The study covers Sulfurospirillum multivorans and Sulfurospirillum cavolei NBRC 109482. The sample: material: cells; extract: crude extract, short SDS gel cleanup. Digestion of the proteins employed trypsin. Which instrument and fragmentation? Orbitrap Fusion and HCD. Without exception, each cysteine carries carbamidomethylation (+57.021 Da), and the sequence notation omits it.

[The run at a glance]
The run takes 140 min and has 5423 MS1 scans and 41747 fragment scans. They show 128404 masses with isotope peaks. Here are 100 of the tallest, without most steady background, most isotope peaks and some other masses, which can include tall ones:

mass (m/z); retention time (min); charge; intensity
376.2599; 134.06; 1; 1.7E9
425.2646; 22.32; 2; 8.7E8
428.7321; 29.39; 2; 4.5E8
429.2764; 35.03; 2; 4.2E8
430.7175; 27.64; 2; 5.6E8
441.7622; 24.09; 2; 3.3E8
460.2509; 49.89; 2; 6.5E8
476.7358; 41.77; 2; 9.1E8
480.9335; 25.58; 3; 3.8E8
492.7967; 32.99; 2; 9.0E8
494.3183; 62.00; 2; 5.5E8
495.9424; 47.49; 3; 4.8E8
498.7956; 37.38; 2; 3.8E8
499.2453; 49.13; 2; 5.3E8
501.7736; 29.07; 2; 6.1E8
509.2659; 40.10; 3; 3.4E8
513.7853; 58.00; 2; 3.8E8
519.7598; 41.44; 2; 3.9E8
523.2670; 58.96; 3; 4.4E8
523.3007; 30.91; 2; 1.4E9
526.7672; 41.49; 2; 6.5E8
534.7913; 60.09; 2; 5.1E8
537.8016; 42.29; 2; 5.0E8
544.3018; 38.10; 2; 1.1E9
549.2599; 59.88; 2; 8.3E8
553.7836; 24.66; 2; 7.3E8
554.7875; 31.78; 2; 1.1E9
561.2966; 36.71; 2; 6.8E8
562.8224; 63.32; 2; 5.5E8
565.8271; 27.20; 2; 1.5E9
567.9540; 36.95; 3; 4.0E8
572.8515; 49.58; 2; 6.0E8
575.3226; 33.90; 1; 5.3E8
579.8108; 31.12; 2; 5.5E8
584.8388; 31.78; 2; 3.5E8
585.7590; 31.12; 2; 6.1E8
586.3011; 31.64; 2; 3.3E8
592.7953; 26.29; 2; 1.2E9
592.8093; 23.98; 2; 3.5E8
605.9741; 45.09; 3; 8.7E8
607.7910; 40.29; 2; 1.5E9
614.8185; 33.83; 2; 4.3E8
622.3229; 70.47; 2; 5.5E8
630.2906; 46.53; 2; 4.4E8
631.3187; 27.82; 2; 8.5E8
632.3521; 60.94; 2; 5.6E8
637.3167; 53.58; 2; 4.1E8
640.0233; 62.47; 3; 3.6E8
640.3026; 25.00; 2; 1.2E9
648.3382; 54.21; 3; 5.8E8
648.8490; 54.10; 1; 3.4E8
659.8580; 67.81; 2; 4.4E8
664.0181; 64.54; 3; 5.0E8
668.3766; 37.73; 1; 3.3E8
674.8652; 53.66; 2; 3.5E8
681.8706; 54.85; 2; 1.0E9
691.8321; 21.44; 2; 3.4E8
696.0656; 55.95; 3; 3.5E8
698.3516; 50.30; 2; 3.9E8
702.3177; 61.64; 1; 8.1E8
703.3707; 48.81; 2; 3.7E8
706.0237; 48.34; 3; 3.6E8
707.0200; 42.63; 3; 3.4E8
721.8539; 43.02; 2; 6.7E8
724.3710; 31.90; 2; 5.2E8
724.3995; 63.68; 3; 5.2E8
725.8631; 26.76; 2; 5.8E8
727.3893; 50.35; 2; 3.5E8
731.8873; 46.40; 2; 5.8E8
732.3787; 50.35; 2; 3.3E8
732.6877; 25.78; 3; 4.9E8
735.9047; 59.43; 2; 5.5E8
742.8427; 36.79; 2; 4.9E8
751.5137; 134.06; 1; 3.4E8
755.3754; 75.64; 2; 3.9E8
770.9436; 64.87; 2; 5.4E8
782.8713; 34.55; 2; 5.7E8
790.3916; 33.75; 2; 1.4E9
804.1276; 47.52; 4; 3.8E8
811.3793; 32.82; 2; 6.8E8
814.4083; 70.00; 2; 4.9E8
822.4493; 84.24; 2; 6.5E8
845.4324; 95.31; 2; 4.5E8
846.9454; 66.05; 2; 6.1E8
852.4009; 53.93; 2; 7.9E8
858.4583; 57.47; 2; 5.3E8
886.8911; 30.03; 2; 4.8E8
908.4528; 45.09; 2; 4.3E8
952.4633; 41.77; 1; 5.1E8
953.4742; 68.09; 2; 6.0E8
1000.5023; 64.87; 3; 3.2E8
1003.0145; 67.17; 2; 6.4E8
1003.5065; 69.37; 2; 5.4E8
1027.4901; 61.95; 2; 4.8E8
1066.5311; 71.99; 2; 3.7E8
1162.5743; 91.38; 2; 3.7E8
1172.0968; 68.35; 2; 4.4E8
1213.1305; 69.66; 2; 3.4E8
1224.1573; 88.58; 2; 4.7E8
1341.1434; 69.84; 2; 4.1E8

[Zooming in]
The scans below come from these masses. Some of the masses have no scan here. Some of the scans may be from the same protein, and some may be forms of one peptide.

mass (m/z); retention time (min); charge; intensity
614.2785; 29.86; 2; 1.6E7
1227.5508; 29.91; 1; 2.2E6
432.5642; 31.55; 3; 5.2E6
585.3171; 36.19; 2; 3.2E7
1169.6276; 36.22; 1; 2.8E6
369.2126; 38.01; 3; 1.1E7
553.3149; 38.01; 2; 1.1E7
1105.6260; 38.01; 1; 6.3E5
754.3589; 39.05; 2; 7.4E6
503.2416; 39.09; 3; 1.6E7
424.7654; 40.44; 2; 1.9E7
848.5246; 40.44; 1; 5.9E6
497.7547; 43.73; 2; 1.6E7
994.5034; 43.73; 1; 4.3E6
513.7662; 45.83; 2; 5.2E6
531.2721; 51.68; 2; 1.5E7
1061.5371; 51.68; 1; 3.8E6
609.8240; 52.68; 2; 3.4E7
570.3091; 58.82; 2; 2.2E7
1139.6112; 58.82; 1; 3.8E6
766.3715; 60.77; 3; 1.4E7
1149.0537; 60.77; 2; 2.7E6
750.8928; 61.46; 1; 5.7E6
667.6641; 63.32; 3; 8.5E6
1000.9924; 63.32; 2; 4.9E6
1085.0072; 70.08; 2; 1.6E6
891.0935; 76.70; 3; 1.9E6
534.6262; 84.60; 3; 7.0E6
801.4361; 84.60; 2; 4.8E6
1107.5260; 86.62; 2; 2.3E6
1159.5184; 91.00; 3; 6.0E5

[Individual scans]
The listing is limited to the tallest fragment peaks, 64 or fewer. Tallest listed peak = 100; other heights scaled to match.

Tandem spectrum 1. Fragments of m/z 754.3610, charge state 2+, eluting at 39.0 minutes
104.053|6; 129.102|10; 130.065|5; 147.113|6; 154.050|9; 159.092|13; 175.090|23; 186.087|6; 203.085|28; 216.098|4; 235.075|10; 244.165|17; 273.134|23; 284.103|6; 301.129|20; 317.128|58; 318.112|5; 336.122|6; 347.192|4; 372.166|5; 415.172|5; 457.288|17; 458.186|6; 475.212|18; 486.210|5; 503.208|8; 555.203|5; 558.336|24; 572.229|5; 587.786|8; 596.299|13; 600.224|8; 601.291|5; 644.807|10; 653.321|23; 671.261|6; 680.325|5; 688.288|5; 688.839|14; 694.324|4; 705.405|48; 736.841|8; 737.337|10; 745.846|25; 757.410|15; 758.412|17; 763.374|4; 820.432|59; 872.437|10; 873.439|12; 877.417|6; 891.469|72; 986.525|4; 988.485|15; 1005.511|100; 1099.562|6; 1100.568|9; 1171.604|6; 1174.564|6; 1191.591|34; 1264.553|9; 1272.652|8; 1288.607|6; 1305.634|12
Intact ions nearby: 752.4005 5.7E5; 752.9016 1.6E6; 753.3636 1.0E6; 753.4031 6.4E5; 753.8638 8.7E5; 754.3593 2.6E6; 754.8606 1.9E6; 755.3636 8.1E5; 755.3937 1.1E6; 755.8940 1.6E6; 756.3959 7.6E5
Candidates:
  MANWNADFTGRPK 99%
From: CRISPR-associated protein Cas7 (SMUL_1142, A0AA86DXU5)
Marked peaks:
y9 1005.511
y8 891.469
y7 820.432
b3 317.128
y6 705.405
y10 1191.591
b2 203.085
p-NH3^2 745.846
y5 558.336
a2 175.090
y11^2 653.321
NW-CO internal 273.134
NW internal 301.129
a4 475.212
y2 244.165
y4 457.288
y9-NH3 988.485
y12^2 688.839
immonium W 159.092
y10^2 596.299
y11 1305.634
y1-H2O 129.102
y11-NH3^2 644.807
b11 1264.553
b4 503.208
b5-NH3 600.224
y10-NH3^2 587.786
b6-NH3 671.261
immonium M 104.053
AN internal 186.087
y1 147.113
y10-NH3 1174.564
y11-NH3 1288.607
y12-NH3^2 680.325
b6 688.288
NWN internal 415.172
ANW internal 372.166
ANWN internal 486.210

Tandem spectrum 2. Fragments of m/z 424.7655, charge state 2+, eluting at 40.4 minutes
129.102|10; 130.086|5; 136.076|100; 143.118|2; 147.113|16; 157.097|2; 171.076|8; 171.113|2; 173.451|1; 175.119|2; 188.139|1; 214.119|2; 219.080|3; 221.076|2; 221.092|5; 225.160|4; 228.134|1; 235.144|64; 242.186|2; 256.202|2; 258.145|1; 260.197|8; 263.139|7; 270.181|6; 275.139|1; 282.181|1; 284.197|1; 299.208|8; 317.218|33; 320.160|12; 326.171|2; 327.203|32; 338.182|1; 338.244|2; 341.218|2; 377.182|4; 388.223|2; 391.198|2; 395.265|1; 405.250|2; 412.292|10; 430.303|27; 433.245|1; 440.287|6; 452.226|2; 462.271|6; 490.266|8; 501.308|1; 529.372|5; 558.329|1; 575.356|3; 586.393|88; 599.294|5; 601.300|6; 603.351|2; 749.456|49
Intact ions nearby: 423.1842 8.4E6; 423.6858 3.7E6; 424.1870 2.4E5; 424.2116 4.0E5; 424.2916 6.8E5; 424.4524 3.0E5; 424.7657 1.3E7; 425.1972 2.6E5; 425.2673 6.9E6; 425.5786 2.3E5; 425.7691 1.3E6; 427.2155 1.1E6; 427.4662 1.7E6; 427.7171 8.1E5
Candidates:
  VYGVIGIK 99%
From: CRISPR-associated protein Cas7 (SMUL_1142, A0AA86DXU5)
Marked peaks:
immonium Y 136.076
y6 586.393
a2 235.144
y7 749.456
y3 317.218
GVIG internal 327.203
y4 430.303
y1 147.113
b3 320.160
y1-H2O 129.102
y4-H2O 412.292
y3-H2O 299.208
y2 260.197
b2 263.139
GVI internal 270.181
y1-NH3 130.086
YG internal 221.092
y5 529.372
IG internal 171.113
GV internal 157.097
IG-CO internal 143.118
y2-H2O 242.186
IGI internal 284.197
YGVI internal 433.245

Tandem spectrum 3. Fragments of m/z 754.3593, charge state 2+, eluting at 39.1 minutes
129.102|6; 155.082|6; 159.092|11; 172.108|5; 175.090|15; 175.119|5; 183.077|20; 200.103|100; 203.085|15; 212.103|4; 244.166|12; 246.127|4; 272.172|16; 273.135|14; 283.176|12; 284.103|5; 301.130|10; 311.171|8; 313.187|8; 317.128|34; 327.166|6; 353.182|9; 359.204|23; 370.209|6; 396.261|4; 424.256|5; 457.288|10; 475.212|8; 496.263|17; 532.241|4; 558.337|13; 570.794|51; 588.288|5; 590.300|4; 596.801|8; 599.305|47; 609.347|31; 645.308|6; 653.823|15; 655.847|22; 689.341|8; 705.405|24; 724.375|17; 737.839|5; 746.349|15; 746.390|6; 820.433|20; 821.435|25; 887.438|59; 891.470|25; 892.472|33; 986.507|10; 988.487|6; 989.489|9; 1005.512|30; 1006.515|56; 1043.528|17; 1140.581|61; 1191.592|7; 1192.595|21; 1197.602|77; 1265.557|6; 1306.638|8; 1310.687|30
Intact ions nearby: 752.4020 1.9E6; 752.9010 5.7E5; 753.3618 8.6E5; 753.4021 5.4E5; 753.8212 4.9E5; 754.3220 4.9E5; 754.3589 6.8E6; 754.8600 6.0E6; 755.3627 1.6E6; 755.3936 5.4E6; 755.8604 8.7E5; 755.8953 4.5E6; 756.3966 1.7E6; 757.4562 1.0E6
The same precursor as scan 1 and at about the same time. The peaks in common include scan 1's y2, y4, y5, y6, y7, y8, y9 and y10.
Candidates:
  MANWNADFTGRPK 99%
From: CRISPR-associated protein Cas7 (SMUL_1142, A0AA86DXU5)
Marked peaks:
b3 317.128
y9 1005.512
y8 891.470
y6 705.405
y7 820.433
b2 203.085
a2 175.090
y5 558.337
y2 244.166
immonium W 159.092
y4 457.288
y10 1191.592
y1-H2O 129.102
y9-NH3 988.487

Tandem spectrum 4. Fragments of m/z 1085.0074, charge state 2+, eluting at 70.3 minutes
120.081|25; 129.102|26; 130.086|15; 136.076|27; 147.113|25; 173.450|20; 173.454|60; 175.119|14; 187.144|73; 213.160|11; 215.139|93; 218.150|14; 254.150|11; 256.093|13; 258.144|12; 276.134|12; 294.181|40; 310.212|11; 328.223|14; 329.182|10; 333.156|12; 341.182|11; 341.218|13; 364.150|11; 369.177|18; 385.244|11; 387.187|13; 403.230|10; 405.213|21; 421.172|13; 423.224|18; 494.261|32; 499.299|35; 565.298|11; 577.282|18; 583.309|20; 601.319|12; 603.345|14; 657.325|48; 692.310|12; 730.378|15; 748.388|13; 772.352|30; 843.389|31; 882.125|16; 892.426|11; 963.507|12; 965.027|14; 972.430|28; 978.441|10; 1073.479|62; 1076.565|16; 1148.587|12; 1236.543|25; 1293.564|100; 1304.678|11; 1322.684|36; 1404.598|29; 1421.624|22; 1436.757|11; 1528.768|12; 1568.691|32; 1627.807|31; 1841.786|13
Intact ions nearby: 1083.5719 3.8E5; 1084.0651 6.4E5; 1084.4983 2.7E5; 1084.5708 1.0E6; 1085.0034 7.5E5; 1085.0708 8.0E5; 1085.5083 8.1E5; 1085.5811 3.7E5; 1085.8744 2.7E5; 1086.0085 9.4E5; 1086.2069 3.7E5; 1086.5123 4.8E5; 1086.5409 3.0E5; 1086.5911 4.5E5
Candidates:
  TLLGSEFQGYTEADYAEFK 99%
From: CRISPR-associated protein Cas7 (SMUL_1142, A0AA86DXU5)
Marked peaks:
y11 1293.564
b2 215.139
a2 187.144
y9 1073.479
y5 657.325
y2 294.181
y4 494.261
y13 1568.691
y7 843.389
y6 772.352
y12-NH3 1404.598
y8 972.430
immonium Y 136.076
y1-H2O 129.102
y1 147.113
y10 1236.543
immonium F 120.081
y12 1421.624
y3-H2O 405.213
b6-H2O 583.309
y3 423.224
b7-H2O 730.378
y1-NH3 130.086
b3 328.223
GSEF internal 421.172
b7 748.388
LGSE internal 387.187
y16 1841.786
LGS internal 258.144
b6 601.319
FQ internal 276.134
FQG internal 333.156
b4 385.244
SEF internal 364.150
b3-H2O 310.212
Looks chimeric with: LVQAEVSHANILSIDTEEAK/2 at m/z 1084.06, with b2 213.160, y2 218.150, b3 341.218, y5 577.282, y6 692.310, y8 892.426

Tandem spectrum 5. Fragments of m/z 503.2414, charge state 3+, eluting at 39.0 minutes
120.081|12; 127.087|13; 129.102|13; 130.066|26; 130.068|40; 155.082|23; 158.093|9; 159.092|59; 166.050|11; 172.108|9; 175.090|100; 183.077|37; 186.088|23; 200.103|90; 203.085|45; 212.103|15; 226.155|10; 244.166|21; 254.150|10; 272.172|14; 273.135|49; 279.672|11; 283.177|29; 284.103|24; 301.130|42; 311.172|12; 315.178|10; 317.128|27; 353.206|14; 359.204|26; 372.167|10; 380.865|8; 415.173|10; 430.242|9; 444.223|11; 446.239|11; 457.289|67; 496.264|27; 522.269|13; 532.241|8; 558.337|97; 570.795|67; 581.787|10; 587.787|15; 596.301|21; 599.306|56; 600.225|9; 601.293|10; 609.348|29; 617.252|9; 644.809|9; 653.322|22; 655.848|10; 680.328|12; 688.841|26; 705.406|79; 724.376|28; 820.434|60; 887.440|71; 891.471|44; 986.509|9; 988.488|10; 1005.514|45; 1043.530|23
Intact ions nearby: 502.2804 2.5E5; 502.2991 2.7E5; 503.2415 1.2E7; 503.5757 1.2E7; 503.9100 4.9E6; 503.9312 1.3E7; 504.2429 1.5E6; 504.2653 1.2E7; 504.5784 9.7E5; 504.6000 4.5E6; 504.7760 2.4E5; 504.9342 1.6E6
Same neutral mass as scan 3, at another charge and at about the same time. Recurring here: scan 3's b3, y2, y4, y5, y6, y7, y8 and y9.
Candidates:
  MANWNADFTGRPK 99%
From: CRISPR-associated protein Cas7 (SMUL_1142, A0AA86DXU5)
Marked peaks:
a2 175.090
y5 558.337
y6 705.406
y4 457.289
y7 820.434
immonium W 159.092
NW-CO internal 273.135
y9 1005.514
b2 203.085
y8 891.471
NW internal 301.130
b3 317.128
y12^2 688.841
AN internal 186.088
y11^2 653.322
y2 244.166
y10^2 596.301
y10-NH3^2 587.787
y6^2 353.206
y1-H2O 129.102
immonium F 120.081
y12-NH3^2 680.328
y8^2 446.239
y5^2 279.672
y9-NH3 988.488
NWN internal 415.173
ANW internal 372.167
TGR internal 315.178
y2-H2O 226.155
y11-NH3^2 644.809
b5 617.252
AN-CO internal 158.093
b5-NH3 600.225
Looks chimeric with: AQIGPGVYDIHSPR/3 at m/z 503.93, with b2 200.103, y2 272.172, y3 359.204, y4 496.264, y5 609.348, y6 724.376, y7 887.440, y8 986.509, y9 1043.530

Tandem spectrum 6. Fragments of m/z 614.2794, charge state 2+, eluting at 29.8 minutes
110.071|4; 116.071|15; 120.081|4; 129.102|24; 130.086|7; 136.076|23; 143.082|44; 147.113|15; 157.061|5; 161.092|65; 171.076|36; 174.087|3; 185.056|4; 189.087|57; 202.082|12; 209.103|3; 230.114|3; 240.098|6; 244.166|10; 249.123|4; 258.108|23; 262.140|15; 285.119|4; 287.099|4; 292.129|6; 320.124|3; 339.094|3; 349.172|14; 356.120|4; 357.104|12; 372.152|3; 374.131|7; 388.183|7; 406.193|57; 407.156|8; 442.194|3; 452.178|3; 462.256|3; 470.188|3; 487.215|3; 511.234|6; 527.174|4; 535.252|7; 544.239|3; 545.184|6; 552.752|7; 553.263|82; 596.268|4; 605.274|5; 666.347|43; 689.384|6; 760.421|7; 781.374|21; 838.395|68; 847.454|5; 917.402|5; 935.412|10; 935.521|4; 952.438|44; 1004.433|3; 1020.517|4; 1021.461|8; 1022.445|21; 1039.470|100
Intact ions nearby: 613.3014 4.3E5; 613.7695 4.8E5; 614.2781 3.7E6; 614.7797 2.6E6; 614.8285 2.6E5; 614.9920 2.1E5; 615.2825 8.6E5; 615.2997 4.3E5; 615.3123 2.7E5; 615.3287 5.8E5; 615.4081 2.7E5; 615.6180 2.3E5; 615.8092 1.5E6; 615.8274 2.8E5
Candidates:
  STSNGDIFGSDK 99%
From: CRISPR-associated protein Cas7 (SMUL_1142, A0AA86DXU5)
Marked peaks:
y10 1039.470
y5 553.263
y8 838.395
a2 161.092
y4 406.193
b2 189.087
y9 952.438
y6 666.347
b2-H2O 171.076
y1-H2O 129.102
b3-H2O 258.108
y7 781.374
y10-NH3 1022.445
y2 262.140
y1 147.113
y3 349.172
SN internal 202.082
y9-NH3 935.412
FGSD internal 407.156
y10-H2O 1021.461
SNGD internal 374.131
y4-H2O 388.183
y5-H2O 535.252
y1-NH3 130.086
y10-H2O^2 511.234
FGS internal 292.129
b6-NH3 545.184
p-H2O^2 605.274
NGD internal 287.099
immonium F 120.081
SN-CO internal 174.087
b4-H2O 372.152

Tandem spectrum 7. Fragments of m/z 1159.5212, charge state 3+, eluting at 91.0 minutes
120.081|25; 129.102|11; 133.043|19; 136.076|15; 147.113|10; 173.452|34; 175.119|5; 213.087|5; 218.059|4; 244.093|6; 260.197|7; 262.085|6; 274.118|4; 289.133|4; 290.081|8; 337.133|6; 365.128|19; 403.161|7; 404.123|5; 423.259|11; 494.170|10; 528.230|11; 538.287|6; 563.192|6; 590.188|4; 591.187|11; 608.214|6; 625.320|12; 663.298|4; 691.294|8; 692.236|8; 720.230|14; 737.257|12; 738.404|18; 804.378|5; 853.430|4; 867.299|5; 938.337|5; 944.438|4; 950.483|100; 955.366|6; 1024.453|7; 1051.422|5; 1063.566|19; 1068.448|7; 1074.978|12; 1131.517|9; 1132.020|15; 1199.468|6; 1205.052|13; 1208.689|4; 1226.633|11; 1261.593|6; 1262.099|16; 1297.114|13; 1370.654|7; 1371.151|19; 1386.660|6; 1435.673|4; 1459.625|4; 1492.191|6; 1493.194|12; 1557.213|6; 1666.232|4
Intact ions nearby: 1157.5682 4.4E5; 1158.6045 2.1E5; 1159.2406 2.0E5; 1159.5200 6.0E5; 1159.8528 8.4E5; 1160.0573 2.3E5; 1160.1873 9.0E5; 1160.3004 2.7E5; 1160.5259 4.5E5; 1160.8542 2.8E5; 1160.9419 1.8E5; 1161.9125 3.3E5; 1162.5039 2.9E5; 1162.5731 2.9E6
Candidates:
  FGCENEFALFLTCKDEECYLPDLSDYIK 99%
From: CRISPR-associated protein Cas7 (SMUL_1142, A0AA86DXU5)
Marked peaks:
y8 950.483
immonium F 120.081
immonium C(cam) 133.043
b3 365.128
y22^2 13C 1371.151
y9 1063.566
y6 738.404
y20^2 13C 1262.099
immonium Y 136.076
y18^2 13C 1132.020
b6-NH3 720.230
y19^2 1205.052
y21^2 1297.114
b6 737.257
y17^2 1074.978
y5 625.320
y3 423.259
y1-H2O 129.102
b5-NH3 591.187
y10 1226.633
PDLSD internal 528.230
b4 494.170
y1 147.113
y18^2 1131.517
PDLSDY internal 691.294
CE internal 290.081
y22^2 1370.654
y2 260.197
b9 1068.448
y16^2 1024.453
TC internal 262.085
y20^2 1261.593
b8 955.366
b5 608.214
EN internal 244.093
y24^2 1492.191
y11 1386.660
y4 538.287
a3 337.133
CEN internal 404.123
PD internal 213.087
b8-NH3 938.337
b9-NH3 1051.422
b7-NH3 867.299
GC internal 218.059
CK internal 289.133
y7 853.430
y15^2 944.438

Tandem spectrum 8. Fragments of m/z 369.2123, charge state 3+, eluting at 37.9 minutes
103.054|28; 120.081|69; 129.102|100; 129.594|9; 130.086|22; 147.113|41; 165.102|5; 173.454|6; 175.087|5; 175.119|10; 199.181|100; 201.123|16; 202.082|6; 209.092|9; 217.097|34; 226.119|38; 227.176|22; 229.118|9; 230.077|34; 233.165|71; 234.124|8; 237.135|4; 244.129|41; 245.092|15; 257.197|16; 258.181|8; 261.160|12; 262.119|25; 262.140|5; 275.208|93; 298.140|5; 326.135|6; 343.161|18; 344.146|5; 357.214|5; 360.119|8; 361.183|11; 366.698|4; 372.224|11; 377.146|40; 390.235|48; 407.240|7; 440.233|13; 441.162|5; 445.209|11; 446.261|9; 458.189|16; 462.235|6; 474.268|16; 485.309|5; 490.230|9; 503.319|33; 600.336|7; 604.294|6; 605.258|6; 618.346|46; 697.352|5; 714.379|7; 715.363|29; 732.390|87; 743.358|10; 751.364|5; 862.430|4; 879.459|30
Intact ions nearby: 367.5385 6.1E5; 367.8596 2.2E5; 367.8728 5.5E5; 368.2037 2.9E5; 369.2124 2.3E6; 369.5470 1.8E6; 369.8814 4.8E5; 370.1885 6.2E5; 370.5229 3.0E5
Candidates:
  LLFNDIDKK 99%
From: CRISPR-associated protein Cas7 (SMUL_1142, A0AA86DXU5)
Marked peaks:
a2 199.181
y1-H2O 129.102
y2 275.208
y6 732.390
LF-CO internal 233.165
immonium F 120.081
y3 390.235
y5 618.346
DK internal 244.129
y1 147.113
FND internal 377.146
ND internal 230.077
y4 503.319
y7 879.459
y6-NH3 715.363
FN internal 262.119
y1-NH3 130.086
b2 227.176
NDI internal 343.161
DI-CO internal 201.123
y2-H2O 257.197
NDID internal 458.189
y7^2 440.233
LF internal 261.160
y3-H2O 372.224
LFND internal 490.230
DI internal 229.118
y2-NH3^2 129.594
FN-CO internal 234.124
y2-NH3 258.181
y6-H2O 714.379
y5-H2O 600.336
ND-CO internal 202.082
DID internal 344.146
y4-H2O 485.309
IDK internal 357.214
y7-NH3 862.430
y6^2 366.698

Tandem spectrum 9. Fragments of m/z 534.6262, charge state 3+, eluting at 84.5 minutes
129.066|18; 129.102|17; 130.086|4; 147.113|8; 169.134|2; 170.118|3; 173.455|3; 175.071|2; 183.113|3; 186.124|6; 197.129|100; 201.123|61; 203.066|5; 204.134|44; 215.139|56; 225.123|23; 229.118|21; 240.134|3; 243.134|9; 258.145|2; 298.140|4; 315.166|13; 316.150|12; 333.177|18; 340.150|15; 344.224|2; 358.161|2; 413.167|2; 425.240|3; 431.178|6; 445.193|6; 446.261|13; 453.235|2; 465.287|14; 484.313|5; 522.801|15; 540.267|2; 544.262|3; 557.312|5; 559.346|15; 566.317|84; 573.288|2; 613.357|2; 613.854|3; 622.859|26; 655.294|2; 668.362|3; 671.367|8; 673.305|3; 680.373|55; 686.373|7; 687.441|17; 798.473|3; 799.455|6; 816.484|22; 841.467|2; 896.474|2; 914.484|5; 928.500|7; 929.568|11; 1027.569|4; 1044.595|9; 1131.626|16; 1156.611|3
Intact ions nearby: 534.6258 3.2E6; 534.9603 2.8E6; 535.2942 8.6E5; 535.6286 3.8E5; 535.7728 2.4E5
Candidates:
  EIDLSDLEKLIEGK 99%
From: CRISPR-associated protein Cas7 (SMUL_1142, A0AA86DXU5)
Marked peaks:
y10^2 566.317
LS internal 201.123
a2 215.139
y12^2 680.373
y2 204.134
y11^2 622.859
b2-H2O 225.123
y7 816.484
ID internal 229.118
y3 333.177
y1-H2O 129.102
y6 687.441
y10 1131.626
y9^2 522.801
y5 559.346
b3-H2O 340.150
y8^2 465.287
y3-H2O 315.166
y4 446.261
y3-NH3 316.150
y8 929.568
y9 1044.595
b2 243.134
y1 147.113
y12-H2O^2 671.367
y7-NH3 799.455
y2-H2O 186.124
DLSD internal 431.178
SDLE internal 445.193
y10-H2O^2 557.312
SD internal 203.066
LEKL internal 484.313
y1-NH3 130.086
y9-NH3 1027.569
b10 1156.611
EK-H2O internal 240.134
b6 673.305
y7-H2O 798.473
y11-H2O^2 613.854
LS-H2O internal 183.113
SD-CO internal 175.071
b3 358.161
y6^2 344.224
b6-H2O 655.294
b5-H2O 540.267
EK internal 258.145
b4-H2O 453.235

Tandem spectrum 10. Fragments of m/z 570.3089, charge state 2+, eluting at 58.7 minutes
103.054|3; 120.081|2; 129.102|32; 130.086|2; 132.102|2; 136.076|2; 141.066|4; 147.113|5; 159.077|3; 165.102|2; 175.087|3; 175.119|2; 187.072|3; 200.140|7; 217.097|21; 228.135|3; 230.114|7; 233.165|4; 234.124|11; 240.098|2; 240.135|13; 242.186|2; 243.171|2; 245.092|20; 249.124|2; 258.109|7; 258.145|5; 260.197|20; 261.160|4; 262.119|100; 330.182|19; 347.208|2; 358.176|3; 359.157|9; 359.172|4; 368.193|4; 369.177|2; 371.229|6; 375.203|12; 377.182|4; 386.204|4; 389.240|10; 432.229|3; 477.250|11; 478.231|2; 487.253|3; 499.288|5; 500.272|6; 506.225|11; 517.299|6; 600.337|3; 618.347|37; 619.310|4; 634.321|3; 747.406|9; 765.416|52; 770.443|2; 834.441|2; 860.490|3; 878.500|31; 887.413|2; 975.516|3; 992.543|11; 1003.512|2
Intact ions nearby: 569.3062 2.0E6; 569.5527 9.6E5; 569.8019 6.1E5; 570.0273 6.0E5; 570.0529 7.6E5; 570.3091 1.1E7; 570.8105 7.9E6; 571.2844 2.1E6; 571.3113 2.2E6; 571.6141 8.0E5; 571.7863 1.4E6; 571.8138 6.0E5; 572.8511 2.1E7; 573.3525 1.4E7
Candidates:
  FNIFTQEKL 99%
From: CRISPR-associated protein Cas7 (SMUL_1142, A0AA86DXU5)
Marked peaks:
b2 262.119
y6 765.416
y5 618.347
y7 878.500
b2-NH3 245.092
y2 260.197
EK-H2O internal 240.135
b3 375.203
y8 992.543
a2 234.124
FTQE internal 506.225
y3 389.240
TQE internal 359.157
y6-H2O 747.406
TQ internal 230.114
NI-CO internal 200.140
QE internal 258.109
y4 517.299
y3-H2O 371.229
y4-NH3 500.272
EK internal 258.145
y4-H2O 499.288
FTQ-H2O internal 359.172
QEK-H2O internal 368.193
FTQ internal 377.182
IF-CO internal 233.165
QEK internal 386.204
IF internal 261.160
TQEK internal 487.253
NI internal 228.135
y5-H2O 600.337
b3-NH3 358.176
y7-H2O 860.490
y8-NH3 975.516
y1 132.102
FT internal 249.124
QE-H2O internal 240.098
y2-H2O 242.186
a3 347.208
immonium F 120.081
y2-NH3 243.171

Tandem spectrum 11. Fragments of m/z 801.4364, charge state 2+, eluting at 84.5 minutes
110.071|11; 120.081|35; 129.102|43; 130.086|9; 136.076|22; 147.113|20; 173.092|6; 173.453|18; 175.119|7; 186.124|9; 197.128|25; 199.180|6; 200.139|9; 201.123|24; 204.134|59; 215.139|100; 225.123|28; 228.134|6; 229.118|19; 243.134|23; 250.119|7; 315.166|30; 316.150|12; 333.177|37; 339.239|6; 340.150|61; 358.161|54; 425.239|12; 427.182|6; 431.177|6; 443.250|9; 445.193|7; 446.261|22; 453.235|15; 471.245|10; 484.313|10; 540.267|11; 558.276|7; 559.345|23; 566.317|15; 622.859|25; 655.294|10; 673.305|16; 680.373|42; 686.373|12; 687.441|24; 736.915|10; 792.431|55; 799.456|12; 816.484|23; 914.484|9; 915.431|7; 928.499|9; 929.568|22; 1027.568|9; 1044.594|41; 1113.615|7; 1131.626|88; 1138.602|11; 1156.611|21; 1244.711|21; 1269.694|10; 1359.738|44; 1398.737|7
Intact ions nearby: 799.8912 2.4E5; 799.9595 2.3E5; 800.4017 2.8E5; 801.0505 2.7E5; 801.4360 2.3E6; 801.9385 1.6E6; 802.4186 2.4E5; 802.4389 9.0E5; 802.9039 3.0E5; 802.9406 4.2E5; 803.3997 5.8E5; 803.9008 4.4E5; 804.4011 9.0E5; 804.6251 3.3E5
The same neutral mass as scan 9, at another charge and at about the same time. The peaks in common include that scan's y6, y7, y8, y9, y10, y10^2, y11^2 and y12^2.
Candidates:
  EIDLSDLEKLIEGK 99%
From: CRISPR-associated protein Cas7 (SMUL_1142, A0AA86DXU5)
Marked peaks:
a2 215.139
y10 1131.626
b3-H2O 340.150
y2 204.134
p-H2O^2 792.431
b3 358.161
y12 1359.738
y1-H2O 129.102
y12^2 680.373
y9 1044.594
y3 333.177
y3-H2O 315.166
b2-H2O 225.123
y11^2 622.859
y6 687.441
LS internal 201.123
y5 559.345
y7 816.484
b2 243.134
y8 929.568
y4 446.261
y11 1244.711
b10 1156.611
y1 147.113
ID internal 229.118
b6 673.305
y10^2 566.317
b4-H2O 453.235
y7-NH3 799.456
y3-NH3 316.150
b5-H2O 540.267
b10-H2O 1138.602
b4 471.245
b11 1269.694
LEKL internal 484.313
b6-H2O 655.294
y13^2 736.915
y2-H2O 186.124
y1-NH3 130.086
y9-NH3 1027.568
a4 443.250
b5 558.276
y10-H2O 1113.615
b12 1398.737
b8 915.431
SDLE internal 445.193
DLSD internal 431.177

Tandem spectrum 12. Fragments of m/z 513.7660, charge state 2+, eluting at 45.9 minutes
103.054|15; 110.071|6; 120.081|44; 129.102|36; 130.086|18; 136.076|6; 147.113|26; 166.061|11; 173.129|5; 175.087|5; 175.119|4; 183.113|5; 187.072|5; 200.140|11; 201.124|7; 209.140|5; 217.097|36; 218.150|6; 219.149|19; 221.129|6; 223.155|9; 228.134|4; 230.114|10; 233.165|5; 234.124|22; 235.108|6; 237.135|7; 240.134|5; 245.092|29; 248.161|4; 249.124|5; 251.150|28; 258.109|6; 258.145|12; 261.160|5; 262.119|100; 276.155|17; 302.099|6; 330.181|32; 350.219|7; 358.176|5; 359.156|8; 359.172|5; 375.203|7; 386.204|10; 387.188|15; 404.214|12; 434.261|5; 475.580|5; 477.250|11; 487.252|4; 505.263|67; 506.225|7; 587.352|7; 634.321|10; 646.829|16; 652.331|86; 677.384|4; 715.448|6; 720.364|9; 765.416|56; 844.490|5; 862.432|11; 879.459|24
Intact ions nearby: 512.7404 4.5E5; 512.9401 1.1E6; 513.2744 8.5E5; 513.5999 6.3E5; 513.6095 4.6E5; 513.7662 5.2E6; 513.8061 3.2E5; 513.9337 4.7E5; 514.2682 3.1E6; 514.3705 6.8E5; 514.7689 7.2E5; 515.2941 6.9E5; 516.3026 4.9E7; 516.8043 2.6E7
Against scan 10, the neutral mass is about 113.09 Da lighter. Recurring here: that scan's b2 and b3. Shifted by that mass: that scan's y2 to 147.113 (y1 here), y3 to 276.155 (y2 here), y4 to 404.214 (y3 here), y5 to 505.263 (y4 here), y6 to 652.331 (y5 here).
Candidates:
  FNIFTQEK 99%
From: CRISPR-associated protein Cas7 (SMUL_1142, A0AA86DXU5)
Marked peaks:
b2 262.119
y5 652.331
y4 505.263
y6 765.416
immonium F 120.081
y1-H2O 129.102
b2-NH3 245.092
y1 147.113
y7 879.459
a2 234.124
y1-NH3 130.086
y2 276.155
y3-NH3 387.188
y2-H2O 258.145
y3 404.214
NI-CO internal 200.140
y7-NH3 862.432
y3-H2O 386.204
y5-H2O 634.321
TQ internal 230.114
TQE internal 359.156
b3 375.203
FTQE internal 506.225
QE internal 258.109
FT-CO internal 221.129
IF-CO internal 233.165
FT internal 249.124
IF internal 261.160
b3-NH3 358.176
NI internal 228.134
y4-H2O 487.252

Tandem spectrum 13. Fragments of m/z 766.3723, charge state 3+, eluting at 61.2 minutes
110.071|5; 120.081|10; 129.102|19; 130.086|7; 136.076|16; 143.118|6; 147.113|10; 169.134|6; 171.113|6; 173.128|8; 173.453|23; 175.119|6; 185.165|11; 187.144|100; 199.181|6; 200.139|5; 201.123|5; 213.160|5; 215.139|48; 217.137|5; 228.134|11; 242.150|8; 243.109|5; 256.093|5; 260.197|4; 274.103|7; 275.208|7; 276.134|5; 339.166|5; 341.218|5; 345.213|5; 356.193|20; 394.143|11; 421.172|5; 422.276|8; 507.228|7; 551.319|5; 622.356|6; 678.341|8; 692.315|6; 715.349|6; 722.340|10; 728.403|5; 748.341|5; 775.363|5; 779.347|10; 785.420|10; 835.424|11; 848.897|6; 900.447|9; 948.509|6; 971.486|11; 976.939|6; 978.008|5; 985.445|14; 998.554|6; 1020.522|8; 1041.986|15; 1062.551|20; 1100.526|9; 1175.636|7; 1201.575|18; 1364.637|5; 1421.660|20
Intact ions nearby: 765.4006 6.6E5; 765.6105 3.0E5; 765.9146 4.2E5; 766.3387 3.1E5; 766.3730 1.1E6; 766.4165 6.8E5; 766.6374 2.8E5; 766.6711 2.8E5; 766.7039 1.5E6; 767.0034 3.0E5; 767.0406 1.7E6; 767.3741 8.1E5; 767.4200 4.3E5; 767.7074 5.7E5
Relative to scan 4, the neutral mass is about 128.09 Da heavier. The peaks in common include that scan's b2 and y1. Moved by the same mass: scan 4's y2 to 422.276 (y3 here), y3 to 551.319 (y4 here), y4 to 622.356 (y5 here), y5 to 785.420 (y6 here), y6 to 900.447 (y7 here).
Candidates:
  TLLGSEFQGYTEADYAEFKK 99%
From: CRISPR-associated protein Cas7 (SMUL_1142, A0AA86DXU5)
Marked peaks:
a2 187.144
b2 215.139
y12 1421.660
y1-H2O 129.102
y10 1201.575
immonium Y 136.076
y18^2 1041.986
y17^2 985.445
y8 971.486
immonium F 120.081
y1 147.113
y6 785.420
y7 900.447
y9 1100.526
y3 422.276
y1-NH3 130.086
GSE internal 274.103
y2 275.208
y5 622.356
LG internal 171.113
y14^2 848.897
LG-CO internal 143.118
y17-NH3^2 976.939
GSE-H2O internal 256.093
y11 1364.637
y13^2 775.363
GSEF internal 421.172
y4 551.319
FQ internal 276.134

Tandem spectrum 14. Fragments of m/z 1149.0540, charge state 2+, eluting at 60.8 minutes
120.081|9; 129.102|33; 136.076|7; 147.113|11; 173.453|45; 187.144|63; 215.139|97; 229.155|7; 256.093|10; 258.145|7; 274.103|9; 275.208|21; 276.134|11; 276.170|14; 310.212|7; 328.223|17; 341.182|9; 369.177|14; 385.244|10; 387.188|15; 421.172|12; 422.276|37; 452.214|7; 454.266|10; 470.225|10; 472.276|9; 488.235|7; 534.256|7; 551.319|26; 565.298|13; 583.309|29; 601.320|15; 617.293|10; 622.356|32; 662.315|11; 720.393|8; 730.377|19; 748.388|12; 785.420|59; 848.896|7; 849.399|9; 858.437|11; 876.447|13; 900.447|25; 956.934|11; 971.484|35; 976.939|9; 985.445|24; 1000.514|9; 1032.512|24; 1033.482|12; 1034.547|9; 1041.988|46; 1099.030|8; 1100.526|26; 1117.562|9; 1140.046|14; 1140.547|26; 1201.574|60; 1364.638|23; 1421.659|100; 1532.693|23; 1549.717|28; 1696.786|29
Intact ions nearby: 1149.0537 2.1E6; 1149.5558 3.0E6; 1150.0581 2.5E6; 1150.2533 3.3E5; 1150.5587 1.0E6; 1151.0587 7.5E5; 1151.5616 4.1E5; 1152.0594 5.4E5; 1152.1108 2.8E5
The same neutral mass as scan 13, at another charge and at about the same time. Shared peaks include that scan's y8, y9, y10, y11, y12, y14^2, y17^2 and y18^2.
Candidates:
  TLLGSEFQGYTEADYAEFKK 99%
From: CRISPR-associated protein Cas7 (SMUL_1142, A0AA86DXU5)
Marked peaks:
y12 1421.659
b2 215.139
a2 187.144
y10 1201.574
y6 785.420
y18^2 1041.988
y3 422.276
y8 971.484
y1-H2O 129.102
y5 622.356
y14 1696.786
b6-H2O 583.309
y13 1549.717
y9 1100.526
p-NH3^2 1140.547
y4 551.319
y7 900.447
y17^2 985.445
y13-NH3 1532.693
y11 1364.638
y2 275.208
b7-H2O 730.377
b3 328.223
b6 601.320
LGSE internal 387.188
FK internal 276.170
p-H2O^2 1140.046
b8 876.447
GSEF internal 421.172
b7 748.388
y18-NH3^2 1033.482
b8-H2O 858.437
y16^2 956.934
y1 147.113
FQ internal 276.134
GSE-H2O internal 256.093
b4 385.244
b5-H2O 454.266
y14^2 13C 849.399
y17-NH3^2 976.939
immonium F 120.081
GSE internal 274.103
b5 472.276
a7 720.393
LGS internal 258.145
y14^2 848.896
immonium Y 136.076
b3-H2O 310.212

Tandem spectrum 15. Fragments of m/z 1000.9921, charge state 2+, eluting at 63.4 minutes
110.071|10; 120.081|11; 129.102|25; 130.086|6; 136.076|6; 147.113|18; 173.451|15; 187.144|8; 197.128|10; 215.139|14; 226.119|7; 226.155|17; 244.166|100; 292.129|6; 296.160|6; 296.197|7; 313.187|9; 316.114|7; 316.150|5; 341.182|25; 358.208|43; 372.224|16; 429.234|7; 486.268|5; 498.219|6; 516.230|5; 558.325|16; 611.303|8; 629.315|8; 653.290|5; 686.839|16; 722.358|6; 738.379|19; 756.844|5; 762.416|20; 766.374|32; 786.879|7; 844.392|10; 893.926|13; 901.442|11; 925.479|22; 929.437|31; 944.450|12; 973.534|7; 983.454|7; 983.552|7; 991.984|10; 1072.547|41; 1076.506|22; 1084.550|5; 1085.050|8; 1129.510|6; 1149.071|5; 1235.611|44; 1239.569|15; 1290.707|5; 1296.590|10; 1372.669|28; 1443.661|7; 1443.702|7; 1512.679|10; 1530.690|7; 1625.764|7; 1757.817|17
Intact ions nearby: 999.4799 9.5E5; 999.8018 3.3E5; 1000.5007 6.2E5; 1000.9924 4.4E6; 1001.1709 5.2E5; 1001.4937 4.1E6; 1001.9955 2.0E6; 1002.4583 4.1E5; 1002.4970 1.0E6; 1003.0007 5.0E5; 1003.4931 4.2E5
Candidates:
  ITVDEAHYFYGFSINPK 99%
From: CRISPR-associated protein Cas7 (SMUL_1142, A0AA86DXU5)
Marked peaks:
y2 244.166
y10 1235.611
y3 358.208
y9 1072.547
b7 766.374
b8 929.437
y11 1372.669
y1-H2O 129.102
y3-NH3 341.182
b9 1076.506
y8 925.479
y7 762.416
a7 738.379
y1 147.113
b15 1757.817
y2-H2O 226.155
y11^2 686.839
y5 558.325
b10 1239.569
b2 215.139
y15^2 893.926
y16^2 944.450
immonium F 120.081
a8 901.442
y14^2 844.392
immonium H 110.071
b11 1296.590
b13-H2O 1512.679
p-H2O^2 991.984
b2-H2O 197.128
a2 187.144
b6-H2O 611.303
b6 629.315
b13 1530.690
b3-H2O 296.197
DEA internal 316.114
b12 1443.661
b4 429.234
b14-H2O 1625.764
y12 1443.702
y13^2 786.879
y12^2 722.358
GFS internal 292.129
y1-NH3 130.086
immonium Y 136.076
TVD internal 316.150
b13-H2O^2 756.844
Looks chimeric with: VGSGSTTLEGEVDDAKYGFIATTTLNPQK/3 at m/z 1000.50, with y3 372.224, y4 486.268, y9 973.534, y12 1290.707

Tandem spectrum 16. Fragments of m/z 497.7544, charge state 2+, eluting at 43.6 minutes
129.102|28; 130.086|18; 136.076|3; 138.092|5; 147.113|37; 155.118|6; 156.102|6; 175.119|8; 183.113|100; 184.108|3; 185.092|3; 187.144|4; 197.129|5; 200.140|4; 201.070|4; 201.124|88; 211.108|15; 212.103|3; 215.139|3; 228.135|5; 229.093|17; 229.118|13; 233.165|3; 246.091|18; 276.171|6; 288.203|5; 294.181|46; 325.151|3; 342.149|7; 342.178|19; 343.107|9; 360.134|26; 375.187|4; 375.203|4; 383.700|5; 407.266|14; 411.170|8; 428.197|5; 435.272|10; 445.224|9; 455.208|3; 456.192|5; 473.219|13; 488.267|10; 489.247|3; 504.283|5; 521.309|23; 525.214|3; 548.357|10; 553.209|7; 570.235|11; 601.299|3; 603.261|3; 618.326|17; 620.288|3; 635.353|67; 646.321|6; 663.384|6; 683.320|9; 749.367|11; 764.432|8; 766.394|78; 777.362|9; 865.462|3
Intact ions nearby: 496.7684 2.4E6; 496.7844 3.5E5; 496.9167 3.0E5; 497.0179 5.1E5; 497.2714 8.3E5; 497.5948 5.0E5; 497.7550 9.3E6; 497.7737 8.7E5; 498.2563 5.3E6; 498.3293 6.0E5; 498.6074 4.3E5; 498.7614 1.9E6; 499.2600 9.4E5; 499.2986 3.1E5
Candidates:
  EVMNNLFK 99%
From: CRISPR-associated protein Cas7 (SMUL_1142, A0AA86DXU5)
Marked peaks:
a2 201.124
y6 766.394
y5 635.353
y2 294.181
y1 147.113
y1-H2O 129.102
MNN internal 360.134
y4 521.309
NNL internal 342.178
y1-NH3 130.086
MN internal 246.091
NN internal 229.093
y5-NH3 618.326
b2-H2O 211.108
y3 407.266
b2 229.118
MNNL internal 473.219
b5-H2O 570.235
y6-NH3 749.367
b6-H2O 683.320
b3-H2O 342.149
y2-H2O 276.171
y6^2 383.700
y4-NH3 504.283
NL internal 228.135
b4-H2O 456.192
y6-NH3^2 375.187
NL-CO internal 200.140
NLF internal 375.203
p-NH3^2 489.247
y7 865.462

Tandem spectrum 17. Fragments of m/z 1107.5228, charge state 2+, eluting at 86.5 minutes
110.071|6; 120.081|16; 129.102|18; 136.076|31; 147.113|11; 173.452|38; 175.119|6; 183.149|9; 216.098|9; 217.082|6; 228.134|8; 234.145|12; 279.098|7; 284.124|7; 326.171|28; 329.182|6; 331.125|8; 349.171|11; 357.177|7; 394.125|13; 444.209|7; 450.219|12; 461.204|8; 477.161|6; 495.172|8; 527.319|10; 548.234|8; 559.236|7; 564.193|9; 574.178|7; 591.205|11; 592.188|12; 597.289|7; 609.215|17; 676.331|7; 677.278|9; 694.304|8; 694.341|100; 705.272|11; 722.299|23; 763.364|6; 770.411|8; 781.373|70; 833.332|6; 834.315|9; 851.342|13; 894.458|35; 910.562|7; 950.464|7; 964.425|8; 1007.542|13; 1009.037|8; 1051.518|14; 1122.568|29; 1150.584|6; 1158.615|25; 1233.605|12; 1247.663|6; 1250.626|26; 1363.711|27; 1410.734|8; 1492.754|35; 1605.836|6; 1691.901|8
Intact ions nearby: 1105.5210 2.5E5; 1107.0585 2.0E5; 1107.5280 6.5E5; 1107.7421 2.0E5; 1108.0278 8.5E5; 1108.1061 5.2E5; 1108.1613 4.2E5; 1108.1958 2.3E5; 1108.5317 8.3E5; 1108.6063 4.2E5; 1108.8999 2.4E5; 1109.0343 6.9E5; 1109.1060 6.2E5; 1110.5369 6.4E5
Candidates:
  YDDTNIEIQDILSPFTDSK 99%
From: CRISPR-associated protein Cas7 (SMUL_1142, A0AA86DXU5)
Marked peaks:
y6 694.341
y7 781.373
y13 1492.754
y8 894.458
immonium Y 136.076
y10 1122.568
y12 1363.711
y11 1250.626
b6 722.299
y1-H2O 129.102
b5 609.215
immonium F 120.081
b7 851.342
y9 1007.542
b3 394.125
b5-NH3 592.188
y4 450.219
y2 234.145
y11-NH3 1233.605
y3 349.171
b6-NH3 705.272
y1 147.113
b5-H2O 591.205
TN internal 216.098
b7-NH3 834.315
b8 964.425
PFTDS internal 548.234
b4 495.172
NI internal 228.134
PFTD internal 461.204
DTN internal 331.125
a6 694.304
y6-H2O 676.331
b2 279.098
DTNI internal 444.209
y5 597.289
NIE internal 357.177
b4-H2O 477.161
DT internal 217.082
y7-H2O 763.364
b7-H2O 833.332
TNI internal 329.182
y14 1605.836

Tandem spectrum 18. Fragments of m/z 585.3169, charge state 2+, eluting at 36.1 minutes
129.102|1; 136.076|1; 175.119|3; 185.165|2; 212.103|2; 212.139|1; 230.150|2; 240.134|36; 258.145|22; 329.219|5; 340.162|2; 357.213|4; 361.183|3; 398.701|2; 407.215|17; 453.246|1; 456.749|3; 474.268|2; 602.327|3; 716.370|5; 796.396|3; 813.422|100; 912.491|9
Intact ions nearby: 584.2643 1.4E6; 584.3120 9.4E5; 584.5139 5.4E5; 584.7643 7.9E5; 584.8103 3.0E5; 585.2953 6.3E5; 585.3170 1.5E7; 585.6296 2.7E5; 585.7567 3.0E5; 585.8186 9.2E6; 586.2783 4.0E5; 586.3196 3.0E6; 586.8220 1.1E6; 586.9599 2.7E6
Candidates:
  GSIVPNQLGER 99%
From: CRISPR-associated protein Cas7 (SMUL_1142, A0AA86DXU5)
Marked peaks:
y7 813.422
b3-H2O 240.134
b3 258.145
y7^2 407.215
y8 912.491
y6 716.370
a4 329.219
b4 357.213
y8^2 456.749
y1 175.119
y3 361.183
y7-NH3 796.396
y5 602.327
y4 474.268
PNQ internal 340.162
a3 230.150
PN internal 212.103
y7-NH3^2 398.701
PNQL internal 453.246

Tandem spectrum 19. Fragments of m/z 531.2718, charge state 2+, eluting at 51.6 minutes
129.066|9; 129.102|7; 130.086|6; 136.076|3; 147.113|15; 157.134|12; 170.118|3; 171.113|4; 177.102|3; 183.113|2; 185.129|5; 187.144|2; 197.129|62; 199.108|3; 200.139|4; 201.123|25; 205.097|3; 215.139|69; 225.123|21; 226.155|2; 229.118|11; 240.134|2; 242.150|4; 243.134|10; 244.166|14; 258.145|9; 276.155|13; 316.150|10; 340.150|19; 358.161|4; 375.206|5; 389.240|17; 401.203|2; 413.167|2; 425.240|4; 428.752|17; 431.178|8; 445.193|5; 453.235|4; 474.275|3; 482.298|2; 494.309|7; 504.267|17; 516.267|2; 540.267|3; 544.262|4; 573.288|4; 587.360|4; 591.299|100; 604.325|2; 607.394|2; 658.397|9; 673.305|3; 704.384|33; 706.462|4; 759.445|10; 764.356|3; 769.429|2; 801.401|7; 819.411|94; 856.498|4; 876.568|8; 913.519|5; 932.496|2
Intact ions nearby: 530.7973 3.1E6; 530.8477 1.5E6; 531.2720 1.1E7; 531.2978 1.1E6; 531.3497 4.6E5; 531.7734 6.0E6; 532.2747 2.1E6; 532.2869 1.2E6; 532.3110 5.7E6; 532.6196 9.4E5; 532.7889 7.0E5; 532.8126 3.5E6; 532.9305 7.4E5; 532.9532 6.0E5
Compared with scan 9, this peptide measures about 540.33 Da lighter. Recurring here: scan 9's b2, b3, b6 and y1. Shifted by that mass: scan 9's y7 to 276.155 (y2 here), y8 to 389.240 (y3 here), y9 to 504.267 (y4 here), y10 to 591.299 (y5 here).
Candidates:
  EIDLSDLEK 99%
From: CRISPR-associated protein Cas7 (SMUL_1142, A0AA86DXU5)
Marked peaks:
y5 591.299
y7 819.411
a2 215.139
y6 704.384
LS internal 201.123
b2-H2O 225.123
b3-H2O 340.150
y4 504.267
y3 389.240
y1 147.113
y2 276.155
ID internal 229.118
b2 243.134
DLS internal 316.150
y2-H2O 258.145
DLSD internal 431.178
y1-H2O 129.102
y7-H2O 801.401
y1-NH3 130.086
SDLE internal 445.193
b3 358.161
b4-H2O 453.235
y5-H2O 573.288
b6 673.305
b5-H2O 540.267
y8 932.496
y7-H2O^2 401.203
LS-H2O internal 183.113
Looks chimeric with: FGPTALVMPK/2 at m/z 530.80, with b2 205.097, y2 244.166, y3 375.206, y4 474.275, y5 587.360, y6 658.397, y7 759.445, y8 856.498, y9 913.519

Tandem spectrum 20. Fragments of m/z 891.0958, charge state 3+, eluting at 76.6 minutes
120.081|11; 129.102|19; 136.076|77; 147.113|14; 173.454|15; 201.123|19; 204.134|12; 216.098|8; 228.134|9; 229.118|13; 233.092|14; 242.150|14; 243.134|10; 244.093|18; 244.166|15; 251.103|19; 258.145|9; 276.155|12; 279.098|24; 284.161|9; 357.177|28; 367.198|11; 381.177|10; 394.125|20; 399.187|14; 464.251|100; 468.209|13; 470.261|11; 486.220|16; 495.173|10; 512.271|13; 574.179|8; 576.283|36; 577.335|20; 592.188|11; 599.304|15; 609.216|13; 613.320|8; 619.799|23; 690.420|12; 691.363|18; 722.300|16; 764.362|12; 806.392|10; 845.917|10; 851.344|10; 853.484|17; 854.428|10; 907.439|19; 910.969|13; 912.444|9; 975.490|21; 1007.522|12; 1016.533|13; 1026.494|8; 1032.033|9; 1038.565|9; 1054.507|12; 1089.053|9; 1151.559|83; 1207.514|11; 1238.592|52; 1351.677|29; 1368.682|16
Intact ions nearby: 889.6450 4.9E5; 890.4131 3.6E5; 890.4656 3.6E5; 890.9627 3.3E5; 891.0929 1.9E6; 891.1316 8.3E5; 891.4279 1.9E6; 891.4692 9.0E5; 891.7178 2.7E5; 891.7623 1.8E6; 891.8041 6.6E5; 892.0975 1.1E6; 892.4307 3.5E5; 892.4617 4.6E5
Against scan 17, the neutral mass is about 457.23 Da heavier. The peaks in common include that scan's b2, b3, b4, b5, b6, b7 and y1. Shifted by that mass: scan 17's y2 to 691.363 (y6 here), y3 to 806.392 (y7 here), y4 to 907.439 (y8 here), y5 to 1054.507 (y9 here), y6 to 1151.559 (y10 here).
Candidates:
  YDDTNIEIQDILSPFTDSKAEEK 99%
From: CRISPR-associated protein Cas7 (SMUL_1142, A0AA86DXU5)
Marked peaks:
y10 1151.559
immonium Y 136.076
y11 1238.592
y10^2 576.283
y12 1351.677
NIE internal 357.177
b2 279.098
y11^2 619.799
y17^2 975.490
b3 394.125
LS internal 201.123
y1-H2O 129.102
a2 251.103
y8 907.439
QD internal 244.093
y6 691.363
b6 722.300
EIQD internal 486.220
y1 147.113
IQ internal 242.150
DI internal 229.118
b5 609.216
y16^2 910.969
y9 1054.507
y2 276.155
immonium F 120.081
b5-NH3 592.188
NIEI internal 470.261
b10 1207.514
y7 806.392
b4 495.173
y15^2 854.428
IE internal 243.134
y15-NH3^2 845.917
b7 851.344
y18^2 1032.033
NI internal 228.134
y19^2 1089.053
y2-H2O 258.145
TN internal 216.098

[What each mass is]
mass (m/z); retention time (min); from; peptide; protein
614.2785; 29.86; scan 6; STSNGDIFGSDK; CRISPR-associated protein Cas7 (A0AA86DXU5)
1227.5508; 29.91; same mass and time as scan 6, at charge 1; STSNGDIFGSDK; CRISPR-associated protein Cas7 (A0AA86DXU5)
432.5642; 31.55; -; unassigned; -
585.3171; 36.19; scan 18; GSIVPNQLGER; CRISPR-associated protein Cas7 (A0AA86DXU5)
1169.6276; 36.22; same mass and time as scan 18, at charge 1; GSIVPNQLGER; CRISPR-associated protein Cas7 (A0AA86DXU5)
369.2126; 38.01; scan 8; LLFNDIDKK; CRISPR-associated protein Cas7 (A0AA86DXU5)
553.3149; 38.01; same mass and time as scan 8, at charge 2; LLFNDIDKK; CRISPR-associated protein Cas7 (A0AA86DXU5)
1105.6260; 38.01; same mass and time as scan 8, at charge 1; LLFNDIDKK; CRISPR-associated protein Cas7 (A0AA86DXU5)
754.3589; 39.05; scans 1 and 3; MANWNADFTGRPK; CRISPR-associated protein Cas7 (A0AA86DXU5)
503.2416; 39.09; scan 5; MANWNADFTGRPK; CRISPR-associated protein Cas7 (A0AA86DXU5)
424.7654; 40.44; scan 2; VYGVIGIK; CRISPR-associated protein Cas7 (A0AA86DXU5)
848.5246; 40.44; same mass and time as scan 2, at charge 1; VYGVIGIK; CRISPR-associated protein Cas7 (A0AA86DXU5)
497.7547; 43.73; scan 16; EVMNNLFK; CRISPR-associated protein Cas7 (A0AA86DXU5)
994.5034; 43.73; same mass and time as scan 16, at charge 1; EVMNNLFK; CRISPR-associated protein Cas7 (A0AA86DXU5)
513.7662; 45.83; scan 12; FNIFTQEK; CRISPR-associated protein Cas7 (A0AA86DXU5)
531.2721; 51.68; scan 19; EIDLSDLEK; CRISPR-associated protein Cas7 (A0AA86DXU5)
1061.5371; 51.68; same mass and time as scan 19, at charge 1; EIDLSDLEK; CRISPR-associated protein Cas7 (A0AA86DXU5)
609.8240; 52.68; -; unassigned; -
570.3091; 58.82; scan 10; FNIFTQEKL; CRISPR-associated protein Cas7 (A0AA86DXU5)
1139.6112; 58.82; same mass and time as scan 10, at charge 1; FNIFTQEKL; CRISPR-associated protein Cas7 (A0AA86DXU5)
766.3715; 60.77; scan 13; TLLGSEFQGYTEADYAEFKK; CRISPR-associated protein Cas7 (A0AA86DXU5)
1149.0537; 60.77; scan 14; TLLGSEFQGYTEADYAEFKK; CRISPR-associated protein Cas7 (A0AA86DXU5)
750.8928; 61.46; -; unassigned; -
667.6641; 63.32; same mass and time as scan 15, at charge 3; ITVDEAHYFYGFSINPK; CRISPR-associated protein Cas7 (A0AA86DXU5)
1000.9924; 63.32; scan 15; ITVDEAHYFYGFSINPK; CRISPR-associated protein Cas7 (A0AA86DXU5)
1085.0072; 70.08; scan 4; TLLGSEFQGYTEADYAEFK; CRISPR-associated protein Cas7 (A0AA86DXU5)
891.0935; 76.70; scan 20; YDDTNIEIQDILSPFTDSKAEEK; CRISPR-associated protein Cas7 (A0AA86DXU5)
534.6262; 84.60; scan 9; EIDLSDLEKLIEGK; CRISPR-associated protein Cas7 (A0AA86DXU5)
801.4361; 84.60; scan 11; EIDLSDLEKLIEGK; CRISPR-associated protein Cas7 (A0AA86DXU5)
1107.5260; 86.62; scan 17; YDDTNIEIQDILSPFTDSK; CRISPR-associated protein Cas7 (A0AA86DXU5)
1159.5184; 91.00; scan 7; FGCENEFALFLTCKDEECYLPDLSDYIK; CRISPR-associated protein Cas7 (A0AA86DXU5)

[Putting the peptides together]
- Scans 1, 2, 3, 4, 5, 6, 7, 8, 9, 10, 11, 12, 13, 14, 15, 16, 17, 18, 19 and 20: 16 peptides of CRISPR-associated protein Cas7 (SMUL_1142, A0AA86DXU5). These scans cover residues 4-11, 14-38, 66-76, 79-87, 92-99, 132-154, 167-183, 190-209, 224-251, 258-271 and 293-301 of its 301 residues.